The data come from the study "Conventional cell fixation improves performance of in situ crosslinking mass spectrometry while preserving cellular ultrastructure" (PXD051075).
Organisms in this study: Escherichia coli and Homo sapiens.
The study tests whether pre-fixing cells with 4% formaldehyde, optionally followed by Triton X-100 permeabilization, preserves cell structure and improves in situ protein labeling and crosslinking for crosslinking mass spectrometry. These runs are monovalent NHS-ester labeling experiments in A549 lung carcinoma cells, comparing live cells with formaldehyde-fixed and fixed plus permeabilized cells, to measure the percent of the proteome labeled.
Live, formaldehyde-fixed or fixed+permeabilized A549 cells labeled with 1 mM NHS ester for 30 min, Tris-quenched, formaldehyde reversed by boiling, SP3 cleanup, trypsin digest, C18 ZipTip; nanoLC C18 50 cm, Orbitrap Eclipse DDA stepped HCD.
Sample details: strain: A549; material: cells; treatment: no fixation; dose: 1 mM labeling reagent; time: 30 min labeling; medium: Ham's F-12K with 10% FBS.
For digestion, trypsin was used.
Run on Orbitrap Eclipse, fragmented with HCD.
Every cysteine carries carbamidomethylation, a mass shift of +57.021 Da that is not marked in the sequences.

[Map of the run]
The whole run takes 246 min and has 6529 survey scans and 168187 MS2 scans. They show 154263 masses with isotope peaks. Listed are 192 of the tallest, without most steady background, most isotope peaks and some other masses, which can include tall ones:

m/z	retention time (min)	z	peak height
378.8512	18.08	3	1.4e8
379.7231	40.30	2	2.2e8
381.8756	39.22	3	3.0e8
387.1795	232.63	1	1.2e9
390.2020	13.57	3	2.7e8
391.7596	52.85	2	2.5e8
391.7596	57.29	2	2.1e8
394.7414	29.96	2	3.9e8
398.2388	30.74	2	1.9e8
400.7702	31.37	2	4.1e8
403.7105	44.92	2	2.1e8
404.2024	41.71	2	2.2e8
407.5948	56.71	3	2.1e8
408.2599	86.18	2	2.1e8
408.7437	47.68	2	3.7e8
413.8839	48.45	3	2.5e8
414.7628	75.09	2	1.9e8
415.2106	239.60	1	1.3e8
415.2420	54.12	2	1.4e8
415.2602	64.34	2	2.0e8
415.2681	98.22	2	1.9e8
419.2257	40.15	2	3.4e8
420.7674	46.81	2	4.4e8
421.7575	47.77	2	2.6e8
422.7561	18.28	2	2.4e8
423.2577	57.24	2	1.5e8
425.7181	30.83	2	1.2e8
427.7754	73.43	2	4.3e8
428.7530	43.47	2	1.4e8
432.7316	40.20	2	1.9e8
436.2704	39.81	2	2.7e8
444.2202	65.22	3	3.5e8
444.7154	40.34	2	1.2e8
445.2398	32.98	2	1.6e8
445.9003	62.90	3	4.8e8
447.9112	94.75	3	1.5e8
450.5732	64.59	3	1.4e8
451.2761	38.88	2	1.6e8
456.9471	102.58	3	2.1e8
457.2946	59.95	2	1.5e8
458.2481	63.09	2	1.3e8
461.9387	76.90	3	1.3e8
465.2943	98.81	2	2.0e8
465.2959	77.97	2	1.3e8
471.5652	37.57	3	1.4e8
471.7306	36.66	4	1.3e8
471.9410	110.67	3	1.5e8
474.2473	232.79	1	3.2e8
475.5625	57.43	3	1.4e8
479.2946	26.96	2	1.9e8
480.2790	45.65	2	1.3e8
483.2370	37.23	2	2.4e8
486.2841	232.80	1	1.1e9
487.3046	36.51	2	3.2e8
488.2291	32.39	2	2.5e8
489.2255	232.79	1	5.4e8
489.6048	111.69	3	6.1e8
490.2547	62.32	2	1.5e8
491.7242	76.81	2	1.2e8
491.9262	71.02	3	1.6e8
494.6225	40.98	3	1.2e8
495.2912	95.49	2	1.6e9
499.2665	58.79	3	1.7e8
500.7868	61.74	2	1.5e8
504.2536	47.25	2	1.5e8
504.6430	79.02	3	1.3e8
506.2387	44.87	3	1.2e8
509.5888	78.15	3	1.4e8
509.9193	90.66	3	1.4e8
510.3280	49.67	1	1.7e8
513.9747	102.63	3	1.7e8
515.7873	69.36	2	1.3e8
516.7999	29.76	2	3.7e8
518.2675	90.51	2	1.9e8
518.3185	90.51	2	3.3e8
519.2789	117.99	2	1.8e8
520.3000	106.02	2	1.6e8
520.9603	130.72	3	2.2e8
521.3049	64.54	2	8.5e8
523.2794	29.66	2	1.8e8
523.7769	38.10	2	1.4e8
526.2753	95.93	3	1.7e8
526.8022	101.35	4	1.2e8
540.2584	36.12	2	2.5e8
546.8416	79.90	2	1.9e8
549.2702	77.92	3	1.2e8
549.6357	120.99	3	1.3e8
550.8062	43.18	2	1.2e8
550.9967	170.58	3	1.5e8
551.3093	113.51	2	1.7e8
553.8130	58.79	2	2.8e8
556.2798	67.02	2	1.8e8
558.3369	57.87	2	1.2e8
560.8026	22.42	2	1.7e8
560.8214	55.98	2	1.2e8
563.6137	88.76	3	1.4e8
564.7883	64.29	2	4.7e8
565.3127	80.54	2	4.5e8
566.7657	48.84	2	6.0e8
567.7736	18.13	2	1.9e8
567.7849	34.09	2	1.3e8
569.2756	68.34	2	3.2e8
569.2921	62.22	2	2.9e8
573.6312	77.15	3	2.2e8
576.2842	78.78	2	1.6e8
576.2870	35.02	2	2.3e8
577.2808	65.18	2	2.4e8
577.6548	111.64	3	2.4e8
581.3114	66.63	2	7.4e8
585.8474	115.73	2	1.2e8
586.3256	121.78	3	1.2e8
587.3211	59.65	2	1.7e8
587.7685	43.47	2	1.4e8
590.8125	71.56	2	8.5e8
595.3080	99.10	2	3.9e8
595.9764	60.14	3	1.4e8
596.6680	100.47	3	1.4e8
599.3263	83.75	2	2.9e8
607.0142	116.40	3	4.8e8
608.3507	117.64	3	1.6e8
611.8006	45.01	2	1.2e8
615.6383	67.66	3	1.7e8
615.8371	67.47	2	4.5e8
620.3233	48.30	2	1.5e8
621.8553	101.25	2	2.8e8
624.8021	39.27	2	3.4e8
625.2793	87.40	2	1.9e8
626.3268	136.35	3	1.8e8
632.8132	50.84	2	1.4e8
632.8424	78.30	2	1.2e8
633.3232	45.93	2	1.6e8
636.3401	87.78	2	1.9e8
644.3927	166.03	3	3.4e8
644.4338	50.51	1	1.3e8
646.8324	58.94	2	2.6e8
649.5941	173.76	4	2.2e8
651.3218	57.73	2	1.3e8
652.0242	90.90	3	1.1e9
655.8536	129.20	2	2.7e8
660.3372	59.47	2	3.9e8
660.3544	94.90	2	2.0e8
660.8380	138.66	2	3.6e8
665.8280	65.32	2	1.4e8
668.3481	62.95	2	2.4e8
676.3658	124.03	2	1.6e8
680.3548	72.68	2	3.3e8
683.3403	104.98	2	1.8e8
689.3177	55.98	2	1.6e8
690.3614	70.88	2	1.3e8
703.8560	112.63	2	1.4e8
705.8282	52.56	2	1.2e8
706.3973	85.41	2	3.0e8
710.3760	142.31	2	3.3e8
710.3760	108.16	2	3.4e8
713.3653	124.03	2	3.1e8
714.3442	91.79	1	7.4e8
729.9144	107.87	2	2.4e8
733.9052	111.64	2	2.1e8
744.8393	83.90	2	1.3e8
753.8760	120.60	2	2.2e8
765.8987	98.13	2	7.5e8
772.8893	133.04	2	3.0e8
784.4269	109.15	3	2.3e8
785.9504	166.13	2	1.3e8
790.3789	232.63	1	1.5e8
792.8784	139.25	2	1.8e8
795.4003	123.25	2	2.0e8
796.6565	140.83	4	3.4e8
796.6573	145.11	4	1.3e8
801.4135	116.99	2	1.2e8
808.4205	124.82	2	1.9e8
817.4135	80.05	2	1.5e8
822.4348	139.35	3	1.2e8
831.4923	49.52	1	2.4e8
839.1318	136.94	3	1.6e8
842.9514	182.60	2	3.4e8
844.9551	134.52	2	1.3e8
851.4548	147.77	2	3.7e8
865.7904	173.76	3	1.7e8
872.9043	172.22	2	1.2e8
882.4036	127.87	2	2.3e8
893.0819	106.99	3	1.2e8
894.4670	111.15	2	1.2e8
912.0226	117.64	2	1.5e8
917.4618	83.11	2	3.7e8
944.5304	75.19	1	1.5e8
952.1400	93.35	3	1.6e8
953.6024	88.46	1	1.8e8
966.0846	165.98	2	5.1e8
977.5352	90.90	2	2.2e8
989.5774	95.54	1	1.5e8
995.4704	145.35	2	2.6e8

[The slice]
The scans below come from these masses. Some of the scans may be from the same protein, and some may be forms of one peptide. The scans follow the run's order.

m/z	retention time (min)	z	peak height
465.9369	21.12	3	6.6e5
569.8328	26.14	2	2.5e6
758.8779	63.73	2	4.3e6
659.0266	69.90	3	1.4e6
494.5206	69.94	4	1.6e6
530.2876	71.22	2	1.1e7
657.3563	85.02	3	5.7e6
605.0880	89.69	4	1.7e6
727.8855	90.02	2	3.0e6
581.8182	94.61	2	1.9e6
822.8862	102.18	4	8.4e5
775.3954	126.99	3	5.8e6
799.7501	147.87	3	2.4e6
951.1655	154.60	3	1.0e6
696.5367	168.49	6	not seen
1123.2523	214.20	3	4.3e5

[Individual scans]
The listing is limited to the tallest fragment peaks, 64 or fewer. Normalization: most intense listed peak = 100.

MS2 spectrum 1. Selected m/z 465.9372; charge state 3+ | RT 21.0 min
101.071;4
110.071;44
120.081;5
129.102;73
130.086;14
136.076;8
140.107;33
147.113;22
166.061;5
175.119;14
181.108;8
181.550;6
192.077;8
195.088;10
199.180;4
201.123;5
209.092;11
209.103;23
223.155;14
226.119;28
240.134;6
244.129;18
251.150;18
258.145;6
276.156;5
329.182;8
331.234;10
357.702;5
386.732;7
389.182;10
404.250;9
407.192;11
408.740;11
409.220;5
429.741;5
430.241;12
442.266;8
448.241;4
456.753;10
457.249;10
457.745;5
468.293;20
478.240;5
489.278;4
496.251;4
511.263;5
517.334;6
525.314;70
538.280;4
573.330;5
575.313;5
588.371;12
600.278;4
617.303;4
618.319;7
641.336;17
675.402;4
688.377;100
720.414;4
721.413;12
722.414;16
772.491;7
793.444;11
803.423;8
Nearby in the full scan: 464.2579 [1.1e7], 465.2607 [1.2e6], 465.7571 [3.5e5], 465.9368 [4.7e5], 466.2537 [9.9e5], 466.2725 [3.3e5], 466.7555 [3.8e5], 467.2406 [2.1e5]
Call: HLSASQK(+56.03)ALKEK (confidence 0.90)
Protein: Cytochrome c oxidase subunit 4 isoform 1, mitochondrial (COX4I1, P13073)
Marked peaks: 101.071 is Imm-Q | 110.071 is Imm-H | 129.102 is y1-H2O+ | 130.086 is y1-NH3+ | 147.113 is y1+ | 223.155 is a2+ | 251.150 is b2+ | 258.145 is y2-H2O+ | 276.156 is y2+ | 404.250 is y3+ | 409.220 is b4+ | 442.266 is y7-NH3++ | 478.240 is b5-H2O+ | 496.251 is b5+ | 517.334 is y4+ | 573.330 is y10++ | 588.371 is y5+ | 772.491 is y6+

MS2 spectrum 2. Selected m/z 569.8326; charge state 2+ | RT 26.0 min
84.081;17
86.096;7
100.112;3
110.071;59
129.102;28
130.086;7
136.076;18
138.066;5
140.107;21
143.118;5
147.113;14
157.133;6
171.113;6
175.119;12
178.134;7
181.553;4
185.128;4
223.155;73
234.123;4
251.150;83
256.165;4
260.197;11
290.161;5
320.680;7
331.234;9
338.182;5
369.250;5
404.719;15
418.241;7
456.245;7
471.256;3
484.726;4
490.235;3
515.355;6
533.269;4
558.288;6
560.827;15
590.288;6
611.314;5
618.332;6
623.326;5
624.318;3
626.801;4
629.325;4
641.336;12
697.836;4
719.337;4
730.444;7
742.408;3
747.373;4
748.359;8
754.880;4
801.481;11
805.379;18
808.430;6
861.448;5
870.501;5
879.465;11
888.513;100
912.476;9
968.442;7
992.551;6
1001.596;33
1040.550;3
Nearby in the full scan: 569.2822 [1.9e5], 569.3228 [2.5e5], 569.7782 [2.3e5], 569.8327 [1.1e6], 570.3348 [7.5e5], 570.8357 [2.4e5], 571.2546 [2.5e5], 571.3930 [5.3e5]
Relative to scan 1, the neutral mass is about 257.14 Da lighter. Shared peaks include that scan's b2+ and y1+. Shifted by that mass: that scan's y4+ to 260.197 (y2+ here), y5+ to 331.234 (y3+ here), y6+ to 515.355 (y4+ here).
Call: HLSASQK(+56.03)ALK (confidence 0.90)
Protein: Cytochrome c oxidase subunit 4 isoform 1, mitochondrial (COX4I1, P13073)
Marked peaks: 84.081 is Imm-K-NH3 | 86.096 is Imm-L/I | 110.071 is Imm-H | 129.102 is y1-H2O+ | 130.086 is y1-NH3+ | 147.113 is y1+ | 157.133 is internal-AL-CO | 185.128 is internal-AL | 223.155 is a2+ | 251.150 is b2+ | 256.165 is internal-K(+56.03)A | 260.197 is y2+ | 331.234 is y3+ | 338.182 is b3+ | 369.250 is internal-K(+56.03)AL | 404.719 is b7++ | 471.256 is internal-ASQK(+56.03) | 515.355 is y4+ | 560.827 is precursor-H2O++ | 730.444 is y6+ | 801.481 is y7+ | 808.430 is b7+ | 870.501 is y8-H2O+ | 879.465 is b8+ | 888.513 is y8+ | 992.551 is b9+ | 1001.596 is y9+

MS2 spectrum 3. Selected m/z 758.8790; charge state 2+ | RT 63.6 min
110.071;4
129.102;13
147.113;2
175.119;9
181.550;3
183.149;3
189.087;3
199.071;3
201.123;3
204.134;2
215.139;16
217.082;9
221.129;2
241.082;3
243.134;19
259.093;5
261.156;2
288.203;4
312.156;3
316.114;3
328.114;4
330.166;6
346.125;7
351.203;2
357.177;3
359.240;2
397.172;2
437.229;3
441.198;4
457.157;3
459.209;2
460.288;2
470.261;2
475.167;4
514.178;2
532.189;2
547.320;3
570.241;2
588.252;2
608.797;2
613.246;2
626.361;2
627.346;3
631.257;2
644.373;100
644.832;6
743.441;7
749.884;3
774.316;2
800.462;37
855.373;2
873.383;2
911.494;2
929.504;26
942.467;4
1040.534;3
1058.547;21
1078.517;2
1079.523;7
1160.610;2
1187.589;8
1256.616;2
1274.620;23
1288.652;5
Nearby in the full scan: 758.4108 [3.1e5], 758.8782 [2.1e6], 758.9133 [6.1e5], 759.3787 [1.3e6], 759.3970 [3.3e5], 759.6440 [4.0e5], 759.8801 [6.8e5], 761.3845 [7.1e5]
Call: LESEEEGVPSTAIR (confidence 0.99)
Protein: Cyclin-dependent kinase 1 (CDK1, P06493)
Marked peaks: 175.119 is y1+ | 189.087 is internal-ST | 199.071 is internal-ES-H2O | 215.139 is a2+ | 217.082 is internal-ES | 241.082 is internal-EE-H2O | 243.134 is b2+ | 259.093 is internal-EE | 288.203 is y2+ | 312.156 is b3-H2O+ | 316.114 is internal-EEG | 328.114 is internal-ESE-H2O | 330.166 is b3+ | 346.125 is internal-ESE | 357.177 is internal-PSTA | 359.240 is y3+ | 441.198 is b4-H2O+ | 459.209 is b4+ | 460.288 is y4+ | 470.261 is internal-PSTAI | 475.167 is internal-ESEE | 547.320 is y5+ | 570.241 is b5-H2O+ | 588.252 is b5+ | 626.361 is y6-H2O+ | 627.346 is y6-NH3+ | 644.373 is y6+ | 743.441 is y7+ | 774.316 is b7+ | 800.462 is y8+ | 855.373 is b8-H2O+ | 873.383 is b8+ | 911.494 is y9-H2O+ | 929.504 is y9+ | 1040.534 is y10-H2O+ | 1058.547 is y10+ | 1187.589 is y11+ | 1256.616 is y12-H2O+ | 1274.620 is y12+

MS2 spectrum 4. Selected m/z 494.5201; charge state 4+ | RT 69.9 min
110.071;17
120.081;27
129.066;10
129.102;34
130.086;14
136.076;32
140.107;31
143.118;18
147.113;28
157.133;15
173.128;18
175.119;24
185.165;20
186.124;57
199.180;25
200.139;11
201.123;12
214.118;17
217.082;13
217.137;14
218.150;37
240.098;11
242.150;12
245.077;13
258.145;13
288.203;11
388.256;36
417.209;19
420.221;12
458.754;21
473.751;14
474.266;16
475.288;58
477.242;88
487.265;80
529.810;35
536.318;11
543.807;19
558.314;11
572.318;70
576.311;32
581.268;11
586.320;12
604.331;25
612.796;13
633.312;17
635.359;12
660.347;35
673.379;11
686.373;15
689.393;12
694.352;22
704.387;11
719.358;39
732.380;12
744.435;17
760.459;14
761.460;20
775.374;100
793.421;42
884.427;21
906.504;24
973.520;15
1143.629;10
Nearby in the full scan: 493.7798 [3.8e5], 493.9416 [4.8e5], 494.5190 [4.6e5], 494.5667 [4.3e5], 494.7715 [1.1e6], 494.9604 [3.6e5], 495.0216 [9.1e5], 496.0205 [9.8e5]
Call: IASHSHVK(+56.03)GLGLDESGLAK (confidence 0.90)
Protein: RuvB-like 1 (RUVBL1, Q9Y265)
Marked peaks: 110.071 is Imm-H | 129.102 is y1-H2O+ | 130.086 is y1-NH3+ | 147.113 is y1+ | 157.133 is a2+ | 200.139 is y2-H2O+ | 201.123 is y2-NH3+ | 218.150 is y2+ | 242.150 is internal-GLA | 258.145 is internal-SGL | 388.256 is y4+ | 458.754 is b8++ | 475.288 is y5+ | 487.265 is b9++ | 543.807 is b10++ | 572.318 is b11++ | 586.320 is y6-H2O+ | 604.331 is y6+ | 633.312 is b6+ | 686.373 is b13++ | 704.387 is a7+ | 719.358 is y7+ | 732.380 is b7+ | 973.520 is b9+ | 1143.629 is b11+

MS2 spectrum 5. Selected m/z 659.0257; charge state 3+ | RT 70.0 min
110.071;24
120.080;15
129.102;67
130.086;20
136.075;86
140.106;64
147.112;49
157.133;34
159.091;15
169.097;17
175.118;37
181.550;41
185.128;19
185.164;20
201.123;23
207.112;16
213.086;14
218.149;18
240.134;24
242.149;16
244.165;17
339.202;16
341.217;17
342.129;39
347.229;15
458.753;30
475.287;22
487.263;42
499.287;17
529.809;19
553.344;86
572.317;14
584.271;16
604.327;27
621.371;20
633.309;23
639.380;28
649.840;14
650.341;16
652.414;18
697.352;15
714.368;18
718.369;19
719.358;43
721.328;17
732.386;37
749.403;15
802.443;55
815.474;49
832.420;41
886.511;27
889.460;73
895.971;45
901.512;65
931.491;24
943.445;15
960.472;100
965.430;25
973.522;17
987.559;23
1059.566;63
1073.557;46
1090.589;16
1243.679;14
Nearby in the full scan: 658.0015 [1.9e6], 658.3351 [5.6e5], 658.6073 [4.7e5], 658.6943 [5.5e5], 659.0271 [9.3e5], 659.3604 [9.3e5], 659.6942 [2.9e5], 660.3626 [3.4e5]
Same neutral mass as scan 4, at another charge and at about the same time. Recurring here: scan 4's b9+, b9++, b11++, y1+, y2+, y5+, y6+ and y7+.
Call: IASHSHVK(+56.03)GLGLDESGLAK (confidence 0.90)
Protein: RuvB-like 1 (RUVBL1, Q9Y265)
Marked peaks: 110.071 is Imm-H | 129.102 is y1-H2O+ | 130.086 is y1-NH3+ | 147.112 is y1+ | 157.133 is a2+ | 185.128 is b2+ | 201.123 is y2-NH3+ | 218.149 is y2+ | 242.149 is internal-GLA | 244.165 is a3+ | 341.217 is internal-VK(+56.03)G | 458.753 is b8++ | 475.287 is y5+ | 487.263 is b9++ | 572.317 is b11++ | 604.327 is y6+ | 633.309 is b6+ | 714.368 is b7-H2O+ | 719.358 is y7+ | 889.460 is y9+ | 895.971 is y17++ | 931.491 is y18++ | 973.522 is b9+ | 1059.566 is y11+ | 1243.679 is y12+

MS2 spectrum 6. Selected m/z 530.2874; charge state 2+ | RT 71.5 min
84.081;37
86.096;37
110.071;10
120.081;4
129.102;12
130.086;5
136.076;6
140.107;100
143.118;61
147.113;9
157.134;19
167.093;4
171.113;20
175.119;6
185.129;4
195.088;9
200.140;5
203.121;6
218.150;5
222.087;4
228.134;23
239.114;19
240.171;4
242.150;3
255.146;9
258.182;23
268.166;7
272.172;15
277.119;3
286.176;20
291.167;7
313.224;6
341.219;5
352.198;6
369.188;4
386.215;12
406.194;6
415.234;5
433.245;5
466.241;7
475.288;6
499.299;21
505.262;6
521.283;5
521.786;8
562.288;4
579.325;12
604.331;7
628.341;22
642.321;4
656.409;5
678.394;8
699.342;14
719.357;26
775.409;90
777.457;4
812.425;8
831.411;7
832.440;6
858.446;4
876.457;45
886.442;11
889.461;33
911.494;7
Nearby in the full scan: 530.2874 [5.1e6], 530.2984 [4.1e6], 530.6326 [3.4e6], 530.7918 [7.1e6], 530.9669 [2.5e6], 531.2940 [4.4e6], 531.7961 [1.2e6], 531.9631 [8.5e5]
Relative to scan 4, the neutral mass is about 915.49 Da lighter. Shared peaks include that scan's y1+, y2+, y5+, y6+ and y7+. Moved by the same mass: scan 4's b11+ to 228.134 (b3+ here).
Call: GLGLDESGLAK (confidence 0.99)
Protein: RuvB-like 1 (RUVBL1, Q9Y265)
Marked peaks: 84.081 is Imm-K-NH3 | 86.096 is Imm-L/I | 129.102 is y1-H2O+ | 130.086 is y1-NH3+ | 143.118 is a2+ | 147.113 is y1+ | 171.113 is b2+ | 200.140 is a3+ | 218.150 is y2+ | 228.134 is b3+ | 242.150 is internal-GLA | 313.224 is y3-H2O+ | 341.219 is b4+ | 475.288 is y5+ | 521.283 is precursor-H2O++ | 604.331 is y6+ | 719.357 is y7+ | 832.440 is y8+ | 889.461 is y9+

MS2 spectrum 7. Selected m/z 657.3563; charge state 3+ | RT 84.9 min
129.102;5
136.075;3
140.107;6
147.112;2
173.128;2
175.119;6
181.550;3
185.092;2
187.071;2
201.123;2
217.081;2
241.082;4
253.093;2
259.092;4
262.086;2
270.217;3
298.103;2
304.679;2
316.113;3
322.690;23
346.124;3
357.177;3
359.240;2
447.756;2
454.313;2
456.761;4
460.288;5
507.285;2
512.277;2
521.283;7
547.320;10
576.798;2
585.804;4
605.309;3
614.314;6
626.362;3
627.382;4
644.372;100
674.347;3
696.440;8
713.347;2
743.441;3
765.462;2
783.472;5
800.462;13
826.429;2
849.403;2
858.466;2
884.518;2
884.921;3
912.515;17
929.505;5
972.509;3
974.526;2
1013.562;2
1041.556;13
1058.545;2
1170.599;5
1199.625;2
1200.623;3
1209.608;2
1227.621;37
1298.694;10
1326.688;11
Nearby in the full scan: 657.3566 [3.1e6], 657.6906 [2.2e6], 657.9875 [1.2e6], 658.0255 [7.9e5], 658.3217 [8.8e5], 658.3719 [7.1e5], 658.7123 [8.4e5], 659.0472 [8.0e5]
Against scan 3, this peptide measures about 453.30 Da heavier. Recurring here: that scan's y3+, y4+, y5+, y6+, y7+, y8+, y9+ and y10+. Shifted by that mass: scan 3's b2+ to 696.440 (b5+ here), b3+ to 783.472 (b6+ here), b4+ to 912.515 (b7+ here), b5+ to 1041.556 (b8+ here), b7+ to 1227.621 (b10+ here).
Call: K(+56.03)IRLESEEEGVPSTAIR (confidence 0.80); alternatively other (confidence 0.20)
Protein: Cyclin-dependent kinase 1 (CDK1, P06493), if the peptide is right
Marked peaks: 175.119 is y1+ | 185.092 is internal-PS | 187.071 is internal-EG | 217.081 is internal-ES | 241.082 is internal-EE-H2O | 259.092 is internal-EE | 270.217 is a2+ | 298.103 is internal-EEG-H2O | 316.113 is internal-EEG | 322.690 is y6++ | 346.124 is internal-ESE | 357.177 is internal-PSTA | 359.240 is y3+ | 447.756 is b7-H2O++ | 454.313 is b3+ | 456.761 is b7++ | 460.288 is y4+ | 512.277 is b8-H2O++ | 521.283 is b8++ | 547.320 is y5+ | 576.798 is b9-H2O++ | 585.804 is b9++ | 605.309 is b10-H2O++ | 614.314 is b10++ | 626.362 is y6-H2O+ | 644.372 is y6+ | 696.440 is b5+ | 743.441 is y7+ | 765.462 is b6-H2O+ | 783.472 is b6+ | 800.462 is y8+ | 884.518 is a7+ | 912.515 is b7+ | 929.505 is y9+ | 1013.562 is a8+ | 1041.556 is b8+ | 1058.545 is y10+ | 1170.599 is b9+ | 1199.625 is a10+ | 1200.623 is a10+ iso1 | 1209.608 is b10-H2O+ | 1227.621 is b10+ | 1298.694 is a11+ | 1326.688 is b11+

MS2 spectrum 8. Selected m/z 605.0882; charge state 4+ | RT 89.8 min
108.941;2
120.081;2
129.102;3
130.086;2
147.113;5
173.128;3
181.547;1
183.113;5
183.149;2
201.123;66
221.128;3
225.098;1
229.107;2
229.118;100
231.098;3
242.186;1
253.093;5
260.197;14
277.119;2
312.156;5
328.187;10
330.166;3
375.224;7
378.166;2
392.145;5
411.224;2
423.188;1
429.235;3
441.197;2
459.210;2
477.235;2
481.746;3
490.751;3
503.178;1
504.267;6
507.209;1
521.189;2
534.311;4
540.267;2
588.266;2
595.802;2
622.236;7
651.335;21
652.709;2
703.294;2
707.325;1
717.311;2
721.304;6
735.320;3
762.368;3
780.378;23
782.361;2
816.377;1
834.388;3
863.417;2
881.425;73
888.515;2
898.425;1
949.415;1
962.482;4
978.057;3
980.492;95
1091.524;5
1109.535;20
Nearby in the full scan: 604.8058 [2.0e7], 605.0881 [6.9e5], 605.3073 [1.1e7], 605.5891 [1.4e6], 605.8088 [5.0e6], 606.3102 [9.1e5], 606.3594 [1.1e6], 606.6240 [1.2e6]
Call: DHPLPEVAHVK(+56.03)HLSASQK(+56.03)ALK (confidence 0.30); alternatively other (confidence 0.70)
Protein: Cytochrome c oxidase subunit 4 isoform 1, mitochondrial (COX4I1, P13073), if the peptide is right
Marked peaks: 129.102 is y1-H2O+ | 130.086 is y1-NH3+ | 147.113 is y1+ | 225.098 is a2+ | 242.186 is y2-H2O+ | 253.093 is b2+ | 260.197 is y2+ | 888.515 is y8+ | 978.057 is y17++

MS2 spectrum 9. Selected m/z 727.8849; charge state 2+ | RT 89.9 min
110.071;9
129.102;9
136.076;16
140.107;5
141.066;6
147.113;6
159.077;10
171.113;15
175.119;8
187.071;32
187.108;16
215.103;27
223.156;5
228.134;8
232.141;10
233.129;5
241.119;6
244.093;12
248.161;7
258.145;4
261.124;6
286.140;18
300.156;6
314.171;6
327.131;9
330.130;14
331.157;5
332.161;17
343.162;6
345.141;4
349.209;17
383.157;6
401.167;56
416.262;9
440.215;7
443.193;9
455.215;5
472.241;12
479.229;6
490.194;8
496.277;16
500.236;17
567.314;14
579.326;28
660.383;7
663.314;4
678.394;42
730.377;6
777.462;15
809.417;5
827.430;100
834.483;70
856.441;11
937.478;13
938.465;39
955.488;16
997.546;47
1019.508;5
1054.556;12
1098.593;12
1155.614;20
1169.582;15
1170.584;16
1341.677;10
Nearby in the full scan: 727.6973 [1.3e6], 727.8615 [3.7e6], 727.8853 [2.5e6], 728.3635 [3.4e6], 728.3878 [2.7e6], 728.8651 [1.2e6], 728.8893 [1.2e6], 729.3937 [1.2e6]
Call: IGEGTYGVVYK(+56.03)GR (confidence 0.90)
Protein: Cyclin-dependent kinase 1 (CDK1, P06493)
Marked peaks: 136.076 is Imm-Y | 171.113 is b2+ | 175.119 is y1+ | 232.141 is y2+ | 244.093 is internal-GEG | 300.156 is b3+ | 345.141 is internal-GEGT | 416.262 is y3+ | 440.215 is b5-H2O+ | 579.326 is y4+ | 678.394 is y5+ | 777.462 is y6+ | 834.483 is y7+ | 997.546 is y8+ | 1098.593 is y9+ | 1155.614 is y10+ | 1341.677 is y12+

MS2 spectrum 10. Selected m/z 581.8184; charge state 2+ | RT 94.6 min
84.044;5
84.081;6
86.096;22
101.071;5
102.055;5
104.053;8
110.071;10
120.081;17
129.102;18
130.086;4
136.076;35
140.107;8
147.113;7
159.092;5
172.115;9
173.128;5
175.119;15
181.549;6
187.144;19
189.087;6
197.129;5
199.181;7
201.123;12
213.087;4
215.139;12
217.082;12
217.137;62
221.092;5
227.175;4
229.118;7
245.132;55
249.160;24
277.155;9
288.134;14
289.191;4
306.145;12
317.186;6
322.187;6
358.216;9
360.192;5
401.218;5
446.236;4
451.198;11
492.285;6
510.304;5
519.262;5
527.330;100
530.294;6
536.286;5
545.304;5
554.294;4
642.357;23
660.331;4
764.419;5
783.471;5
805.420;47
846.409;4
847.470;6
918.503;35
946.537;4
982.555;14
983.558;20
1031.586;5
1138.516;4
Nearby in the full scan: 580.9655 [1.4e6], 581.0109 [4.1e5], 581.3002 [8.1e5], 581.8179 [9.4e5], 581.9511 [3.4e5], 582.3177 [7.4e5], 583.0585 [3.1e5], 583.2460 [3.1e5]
Call: MLIYDPAK(+56.03)R (confidence 0.90)
Protein: Cyclin-dependent kinase 1 (CDK1, P06493)
Marked peaks: 86.096 is Imm-L/I | 104.053 is Imm-M | 136.076 is Imm-Y | 175.119 is y1+ | 199.181 is internal-LI-CO | 213.087 is internal-DP | 217.137 is a2+ | 227.175 is internal-LI | 245.132 is b2+ | 249.160 is internal-IY-CO | 277.155 is internal-IY | 358.216 is b3+ | 510.304 is y4-NH3+ | 527.330 is y4+ | 642.357 is y5+ | 805.420 is y6+ | 918.503 is y7+ | 1031.586 is y8+

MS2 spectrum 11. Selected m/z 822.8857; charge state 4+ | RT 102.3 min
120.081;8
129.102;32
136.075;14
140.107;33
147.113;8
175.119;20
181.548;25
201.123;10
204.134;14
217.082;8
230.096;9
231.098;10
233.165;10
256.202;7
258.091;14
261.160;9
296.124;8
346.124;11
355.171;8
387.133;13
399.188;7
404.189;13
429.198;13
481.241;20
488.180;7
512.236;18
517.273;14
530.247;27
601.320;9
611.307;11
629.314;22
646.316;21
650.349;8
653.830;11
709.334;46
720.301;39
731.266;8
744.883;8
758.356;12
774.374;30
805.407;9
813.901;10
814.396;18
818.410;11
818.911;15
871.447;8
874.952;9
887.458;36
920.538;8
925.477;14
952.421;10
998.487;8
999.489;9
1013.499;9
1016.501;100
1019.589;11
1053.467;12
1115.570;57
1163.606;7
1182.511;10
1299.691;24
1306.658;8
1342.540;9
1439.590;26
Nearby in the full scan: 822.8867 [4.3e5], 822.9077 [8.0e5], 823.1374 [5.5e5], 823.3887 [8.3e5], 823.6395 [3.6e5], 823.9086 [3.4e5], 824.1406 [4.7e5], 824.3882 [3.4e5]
Call: IKETKEVYEGEVTELTPCETENPMGGYGK (confidence 0.90)
Protein: RuvB-like 1 (RUVBL1, Q9Y265)
Marked peaks: 129.102 is y1-H2O+ | 136.075 is Imm-Y | 147.113 is y1+ | 204.134 is y2+ | 355.171 is y7++ | 387.133 is internal-PCE | 481.241 is y5+ | 488.180 is internal-TPCE | 653.830 is b11++ | 709.334 is y7+ | 720.301 is y13++ | 731.266 is internal-PCETEN | 744.883 is b13-H2O++ | 818.410 is b14++ | 818.911 is b14++ iso1 | 874.952 is b15++ | 925.477 is b16++ | 952.421 is y9+ | 1053.467 is y10+ | 1182.511 is y11+ | 1306.658 is b11+ | 1342.540 is y12+ | 1439.590 is y13+

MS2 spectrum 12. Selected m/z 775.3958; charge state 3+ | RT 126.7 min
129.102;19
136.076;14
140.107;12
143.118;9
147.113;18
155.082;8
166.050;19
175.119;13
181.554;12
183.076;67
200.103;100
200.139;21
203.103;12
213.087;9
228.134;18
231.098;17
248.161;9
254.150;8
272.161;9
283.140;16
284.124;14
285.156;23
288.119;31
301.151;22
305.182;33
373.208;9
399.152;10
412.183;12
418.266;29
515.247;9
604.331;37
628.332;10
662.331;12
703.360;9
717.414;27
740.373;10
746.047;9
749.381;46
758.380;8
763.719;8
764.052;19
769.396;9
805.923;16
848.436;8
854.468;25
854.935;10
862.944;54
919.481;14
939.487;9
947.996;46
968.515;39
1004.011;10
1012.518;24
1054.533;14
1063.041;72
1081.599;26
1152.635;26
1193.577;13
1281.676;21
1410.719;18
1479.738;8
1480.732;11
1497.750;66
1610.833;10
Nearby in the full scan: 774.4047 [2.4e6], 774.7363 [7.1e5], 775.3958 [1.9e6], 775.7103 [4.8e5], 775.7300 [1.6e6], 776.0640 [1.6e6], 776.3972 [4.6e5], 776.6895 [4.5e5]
Call: AQTEGINISEEALNHLGEIGTK (confidence 0.99)
Protein: RuvB-like 1 (RUVBL1, Q9Y265)
Marked peaks: 129.102 is y1-H2O+ | 147.113 is y1+ | 183.076 is b2-NH3+ | 200.103 is b2+ | 200.139 is internal-IN-CO | 203.103 is internal-TE-CO | 213.087 is internal-TE-H2O | 228.134 is internal-IN | 231.098 is internal-TE | 248.161 is y2+ | 254.150 is internal-IGT-H2O | 272.161 is internal-IGT | 283.140 is b3-H2O+ | 284.124 is b3-NH3+ | 285.156 is internal-GIN | 288.119 is internal-TEG | 301.151 is b3+ | 305.182 is y3+ | 412.183 is b4-H2O+ | 418.266 is y4+ | 604.331 is y6+ | 717.414 is y7+ | 740.373 is y14-H2O++ | 749.381 is y14++ | 769.396 is precursor-H2O+++ | 805.923 is y15++ | 854.468 is y8+ | 862.944 is y16++ | 919.481 is y17++ | 939.487 is y18-NH3++ | 947.996 is y18++ | 968.515 is y9+ | 1004.011 is y19-NH3++ | 1012.518 is y19++ | 1054.533 is y20-NH3++ | 1063.041 is y20++ | 1081.599 is y10+ | 1152.635 is y11+ | 1281.676 is y12+ | 1410.719 is y13+ | 1479.738 is y14-H2O+ | 1480.732 is y14-NH3+ | 1497.750 is y14+ | 1610.833 is y15+

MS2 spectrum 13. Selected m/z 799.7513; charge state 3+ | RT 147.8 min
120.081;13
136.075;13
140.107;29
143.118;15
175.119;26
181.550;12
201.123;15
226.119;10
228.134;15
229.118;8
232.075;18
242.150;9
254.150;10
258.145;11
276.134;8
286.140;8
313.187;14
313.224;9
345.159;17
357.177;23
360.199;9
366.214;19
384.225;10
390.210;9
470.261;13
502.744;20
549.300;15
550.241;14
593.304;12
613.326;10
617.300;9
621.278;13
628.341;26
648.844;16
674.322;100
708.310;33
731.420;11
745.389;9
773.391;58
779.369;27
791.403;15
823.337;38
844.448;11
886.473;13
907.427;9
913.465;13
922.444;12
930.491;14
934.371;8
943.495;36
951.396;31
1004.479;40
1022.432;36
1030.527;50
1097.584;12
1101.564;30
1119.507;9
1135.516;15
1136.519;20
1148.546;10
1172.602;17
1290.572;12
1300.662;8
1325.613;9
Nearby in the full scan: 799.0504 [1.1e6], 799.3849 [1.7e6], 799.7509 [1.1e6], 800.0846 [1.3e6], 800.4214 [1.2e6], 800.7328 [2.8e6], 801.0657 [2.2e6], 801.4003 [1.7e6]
Call: GLGLDESGLAK(+56.03)QAASGLVGQENAR (confidence 0.90)
Protein: RuvB-like 1 (RUVBL1, Q9Y265)
Marked peaks: 143.118 is a2+ | 175.119 is y1+ | 228.134 is b3+ | 242.150 is internal-GLA | 258.145 is internal-SGL | 286.140 is internal-GLD | 360.199 is y3+ | 384.225 is internal-AK(+56.03)Q | 549.300 is b11++ | 613.326 is b12++ | 617.300 is y5+ | 648.844 is b13++ | 674.322 is y6+ | 773.391 is y7+ | 886.473 is y8+ | 913.465 is b10+ | 943.495 is y9+ | 1030.527 is y10+ | 1097.584 is b11+ | 1101.564 is y11+ | 1172.602 is y12+ | 1300.662 is y13+

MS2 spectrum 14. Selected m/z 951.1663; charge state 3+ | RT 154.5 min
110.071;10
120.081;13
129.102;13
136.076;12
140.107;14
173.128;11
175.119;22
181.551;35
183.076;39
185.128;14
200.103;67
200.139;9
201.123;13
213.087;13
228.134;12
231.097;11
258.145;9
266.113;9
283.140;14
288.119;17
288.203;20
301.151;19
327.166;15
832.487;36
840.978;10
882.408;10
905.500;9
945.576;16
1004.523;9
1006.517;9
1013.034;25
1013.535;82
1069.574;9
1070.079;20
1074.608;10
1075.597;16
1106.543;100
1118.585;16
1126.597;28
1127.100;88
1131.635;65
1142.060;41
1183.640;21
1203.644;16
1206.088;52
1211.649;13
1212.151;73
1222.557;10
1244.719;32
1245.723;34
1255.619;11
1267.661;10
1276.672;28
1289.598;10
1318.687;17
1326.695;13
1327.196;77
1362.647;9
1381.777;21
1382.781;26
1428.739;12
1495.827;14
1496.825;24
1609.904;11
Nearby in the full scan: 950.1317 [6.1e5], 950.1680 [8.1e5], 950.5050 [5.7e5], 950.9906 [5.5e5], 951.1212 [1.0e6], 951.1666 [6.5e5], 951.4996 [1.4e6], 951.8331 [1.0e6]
Relative to scan 12, this peptide measures about 527.31 Da heavier. The peaks in common include scan 12's b2+ and b3+. Moved by the same mass: that scan's y3+ to 832.487 (y7+ here), y4+ to 945.576 (y8+ here), y6+ to 1131.635 (y10+ here), y7+ to 1244.719 (y11+ here), y8+ to 1381.777 (y12+ here).
Call: AQTEGINISEEALNHLGEIGTK(+56.03)TTLR (confidence 0.75); alternatively other (confidence 0.25)
Protein: RuvB-like 1 (RUVBL1, Q9Y265), if the peptide is right
Marked peaks: 110.071 is Imm-H | 175.119 is y1+ | 183.076 is b2-NH3+ | 200.103 is b2+ | 283.140 is b3-H2O+ | 288.119 is internal-TEG | 288.203 is y2+ | 301.151 is b3+ | 832.487 is y7+ | 945.576 is y8+ | 1004.523 is y18-NH3++ | 1013.034 is y18++ | 1069.574 is y19++ | 1070.079 is y19++ iso1 | 1074.608 is y9+ | 1126.597 is y20++ | 1131.635 is y10+ | 1211.649 is y22++ | 1244.719 is y11+ | 1245.723 is y11+ iso1 | 1267.661 is y23-NH3++ | 1326.695 is y24++ | 1381.777 is y12+ | 1382.781 is y12+ iso1 | 1495.827 is y13+ | 1496.825 is y13+ iso1

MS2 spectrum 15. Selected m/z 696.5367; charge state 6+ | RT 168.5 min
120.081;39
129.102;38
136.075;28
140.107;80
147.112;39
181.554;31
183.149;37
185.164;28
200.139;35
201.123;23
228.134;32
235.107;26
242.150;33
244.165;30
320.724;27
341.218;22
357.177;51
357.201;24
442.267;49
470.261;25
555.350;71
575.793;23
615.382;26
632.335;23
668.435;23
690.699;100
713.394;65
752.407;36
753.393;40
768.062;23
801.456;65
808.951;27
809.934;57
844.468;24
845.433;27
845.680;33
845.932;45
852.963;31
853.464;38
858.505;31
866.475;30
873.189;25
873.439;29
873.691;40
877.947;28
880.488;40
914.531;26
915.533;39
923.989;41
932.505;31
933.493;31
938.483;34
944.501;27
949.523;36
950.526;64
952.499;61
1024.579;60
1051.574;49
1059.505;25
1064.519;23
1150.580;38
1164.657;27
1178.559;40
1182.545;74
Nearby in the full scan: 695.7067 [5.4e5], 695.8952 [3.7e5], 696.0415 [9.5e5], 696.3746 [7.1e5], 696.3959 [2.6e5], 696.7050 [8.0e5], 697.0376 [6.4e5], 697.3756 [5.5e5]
Call: K(+56.03)KEIIQDVTLHDLDVANARPQGGQDILSMMGQLMKPK (confidence 0.25); alternatively KK(+56.03)EIIQDVTLHDLDVANARPQGGQDILSMMGQLMKPK (confidence 0.10); alternatively other (confidence 0.65)
Protein: RuvB-like 1 (RUVBL1, Q9Y265), if the peptide is right
Marked peaks under the best match: 129.102 is y1-H2O+ | 147.112 is y1+ | 244.165 is y2+ | 357.177 is internal-IQD | 442.267 is b3+ | 470.261 is internal-IIQD | 555.350 is b4+ | 575.793 is y10++ | 632.335 is y11++ | 668.435 is b5+ | 852.963 is b14++ | 853.464 is b14++ iso1 | 932.505 is y8+ | 933.493 is b25+++ | 938.483 is y26+++ | 1150.580 is y10+

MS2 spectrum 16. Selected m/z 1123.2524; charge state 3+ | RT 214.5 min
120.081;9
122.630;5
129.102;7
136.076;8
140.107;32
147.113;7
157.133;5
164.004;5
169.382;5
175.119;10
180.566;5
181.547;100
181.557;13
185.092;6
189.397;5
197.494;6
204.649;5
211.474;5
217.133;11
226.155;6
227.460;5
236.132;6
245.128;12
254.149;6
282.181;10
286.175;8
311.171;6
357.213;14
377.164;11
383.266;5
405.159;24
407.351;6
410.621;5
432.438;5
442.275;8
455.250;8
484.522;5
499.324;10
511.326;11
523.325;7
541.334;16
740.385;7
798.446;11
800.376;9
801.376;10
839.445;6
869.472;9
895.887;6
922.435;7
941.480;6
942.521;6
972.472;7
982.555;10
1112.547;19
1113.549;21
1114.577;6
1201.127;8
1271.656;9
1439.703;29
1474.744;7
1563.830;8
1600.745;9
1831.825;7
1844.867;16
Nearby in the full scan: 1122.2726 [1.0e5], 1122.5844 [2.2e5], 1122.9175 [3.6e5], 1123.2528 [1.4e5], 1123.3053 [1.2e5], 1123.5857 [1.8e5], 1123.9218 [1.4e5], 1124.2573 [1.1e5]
Call: TALALAIAQELGSK(+56.03)VPFCPMVGSEVYSTEIK via the M+2 peak (confidence 0.40); alternatively other (confidence 0.60)
Protein: RuvB-like 1 (RUVBL1, Q9Y265), if the peptide is right
Marked peaks: 120.081 is Imm-F | 129.102 is y1-H2O+ | 136.076 is Imm-Y | 147.113 is y1+ | 286.175 is b3+ | 357.213 is b4+ | 405.159 is internal-PFC | 523.325 is b6-H2O+ | 541.334 is b6+ | 740.385 is y6+ | 800.376 is y14++ | 839.445 is y7+ | 922.435 is y16++ | 982.555 is b10+ | 1112.547 is y10+ | 1113.549 is y10+ iso1 | 1439.703 is y13+

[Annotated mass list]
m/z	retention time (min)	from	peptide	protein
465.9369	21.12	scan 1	HLSASQK(+56.03)ALKEK	COX4I1
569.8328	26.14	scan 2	HLSASQK(+56.03)ALK	COX4I1
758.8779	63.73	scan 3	LESEEEGVPSTAIR	CDK1
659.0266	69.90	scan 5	IASHSHVK(+56.03)GLGLDESGLAK	RUVBL1
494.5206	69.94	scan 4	IASHSHVK(+56.03)GLGLDESGLAK	RUVBL1
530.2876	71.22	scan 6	GLGLDESGLAK	RUVBL1
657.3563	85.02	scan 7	K(+56.03)IRLESEEEGVPSTAIR (uncertain)	CDK1, if the peptide is right
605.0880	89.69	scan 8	DHPLPEVAHVK(+56.03)HLSASQK(+56.03)ALK (only a guess)	COX4I1, if the peptide is right
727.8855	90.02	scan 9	IGEGTYGVVYK(+56.03)GR	CDK1
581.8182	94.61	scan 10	MLIYDPAK(+56.03)R	CDK1
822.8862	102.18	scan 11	IKETKEVYEGEVTELTPCETENPMGGYGK	RUVBL1
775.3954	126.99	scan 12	AQTEGINISEEALNHLGEIGTK	RUVBL1
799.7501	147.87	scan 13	GLGLDESGLAK(+56.03)QAASGLVGQENAR	RUVBL1
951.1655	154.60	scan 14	AQTEGINISEEALNHLGEIGTK(+56.03)TTLR (uncertain)	RUVBL1, if the peptide is right
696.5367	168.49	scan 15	K(+56.03)KEIIQDVTLHDLDVANARPQGGQDILSMMGQLMKPK (only a guess)	RUVBL1, if the peptide is right
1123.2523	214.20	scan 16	TALALAIAQELGSK(+56.03)VPFCPMVGSEVYSTEIK via the M+2 peak (only a guess)	RUVBL1, if the peptide is right

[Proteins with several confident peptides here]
- Scans 1 and 2: 2 peptides of Cytochrome c oxidase subunit 4 isoform 1, mitochondrial (COX4I1, P13073). These scans cover residues 54-65 of its 169 residues. Scan 8 may belong here too.
- Scans 3, 9 and 10: 3 peptides of Cyclin-dependent kinase 1 (CDK1, P06493). These scans cover residues 10-22, 37-50 and 267-275 of its 297 residues. Scan 7 may belong here too.
- Scans 4, 5, 6, 11, 12 and 13: 5 peptides of RuvB-like 1 (RUVBL1, Q9Y265). These scans cover residues 15-46, 124-152 and 379-400 of its 456 residues. Scans 14, 15 and 16 may belong here too.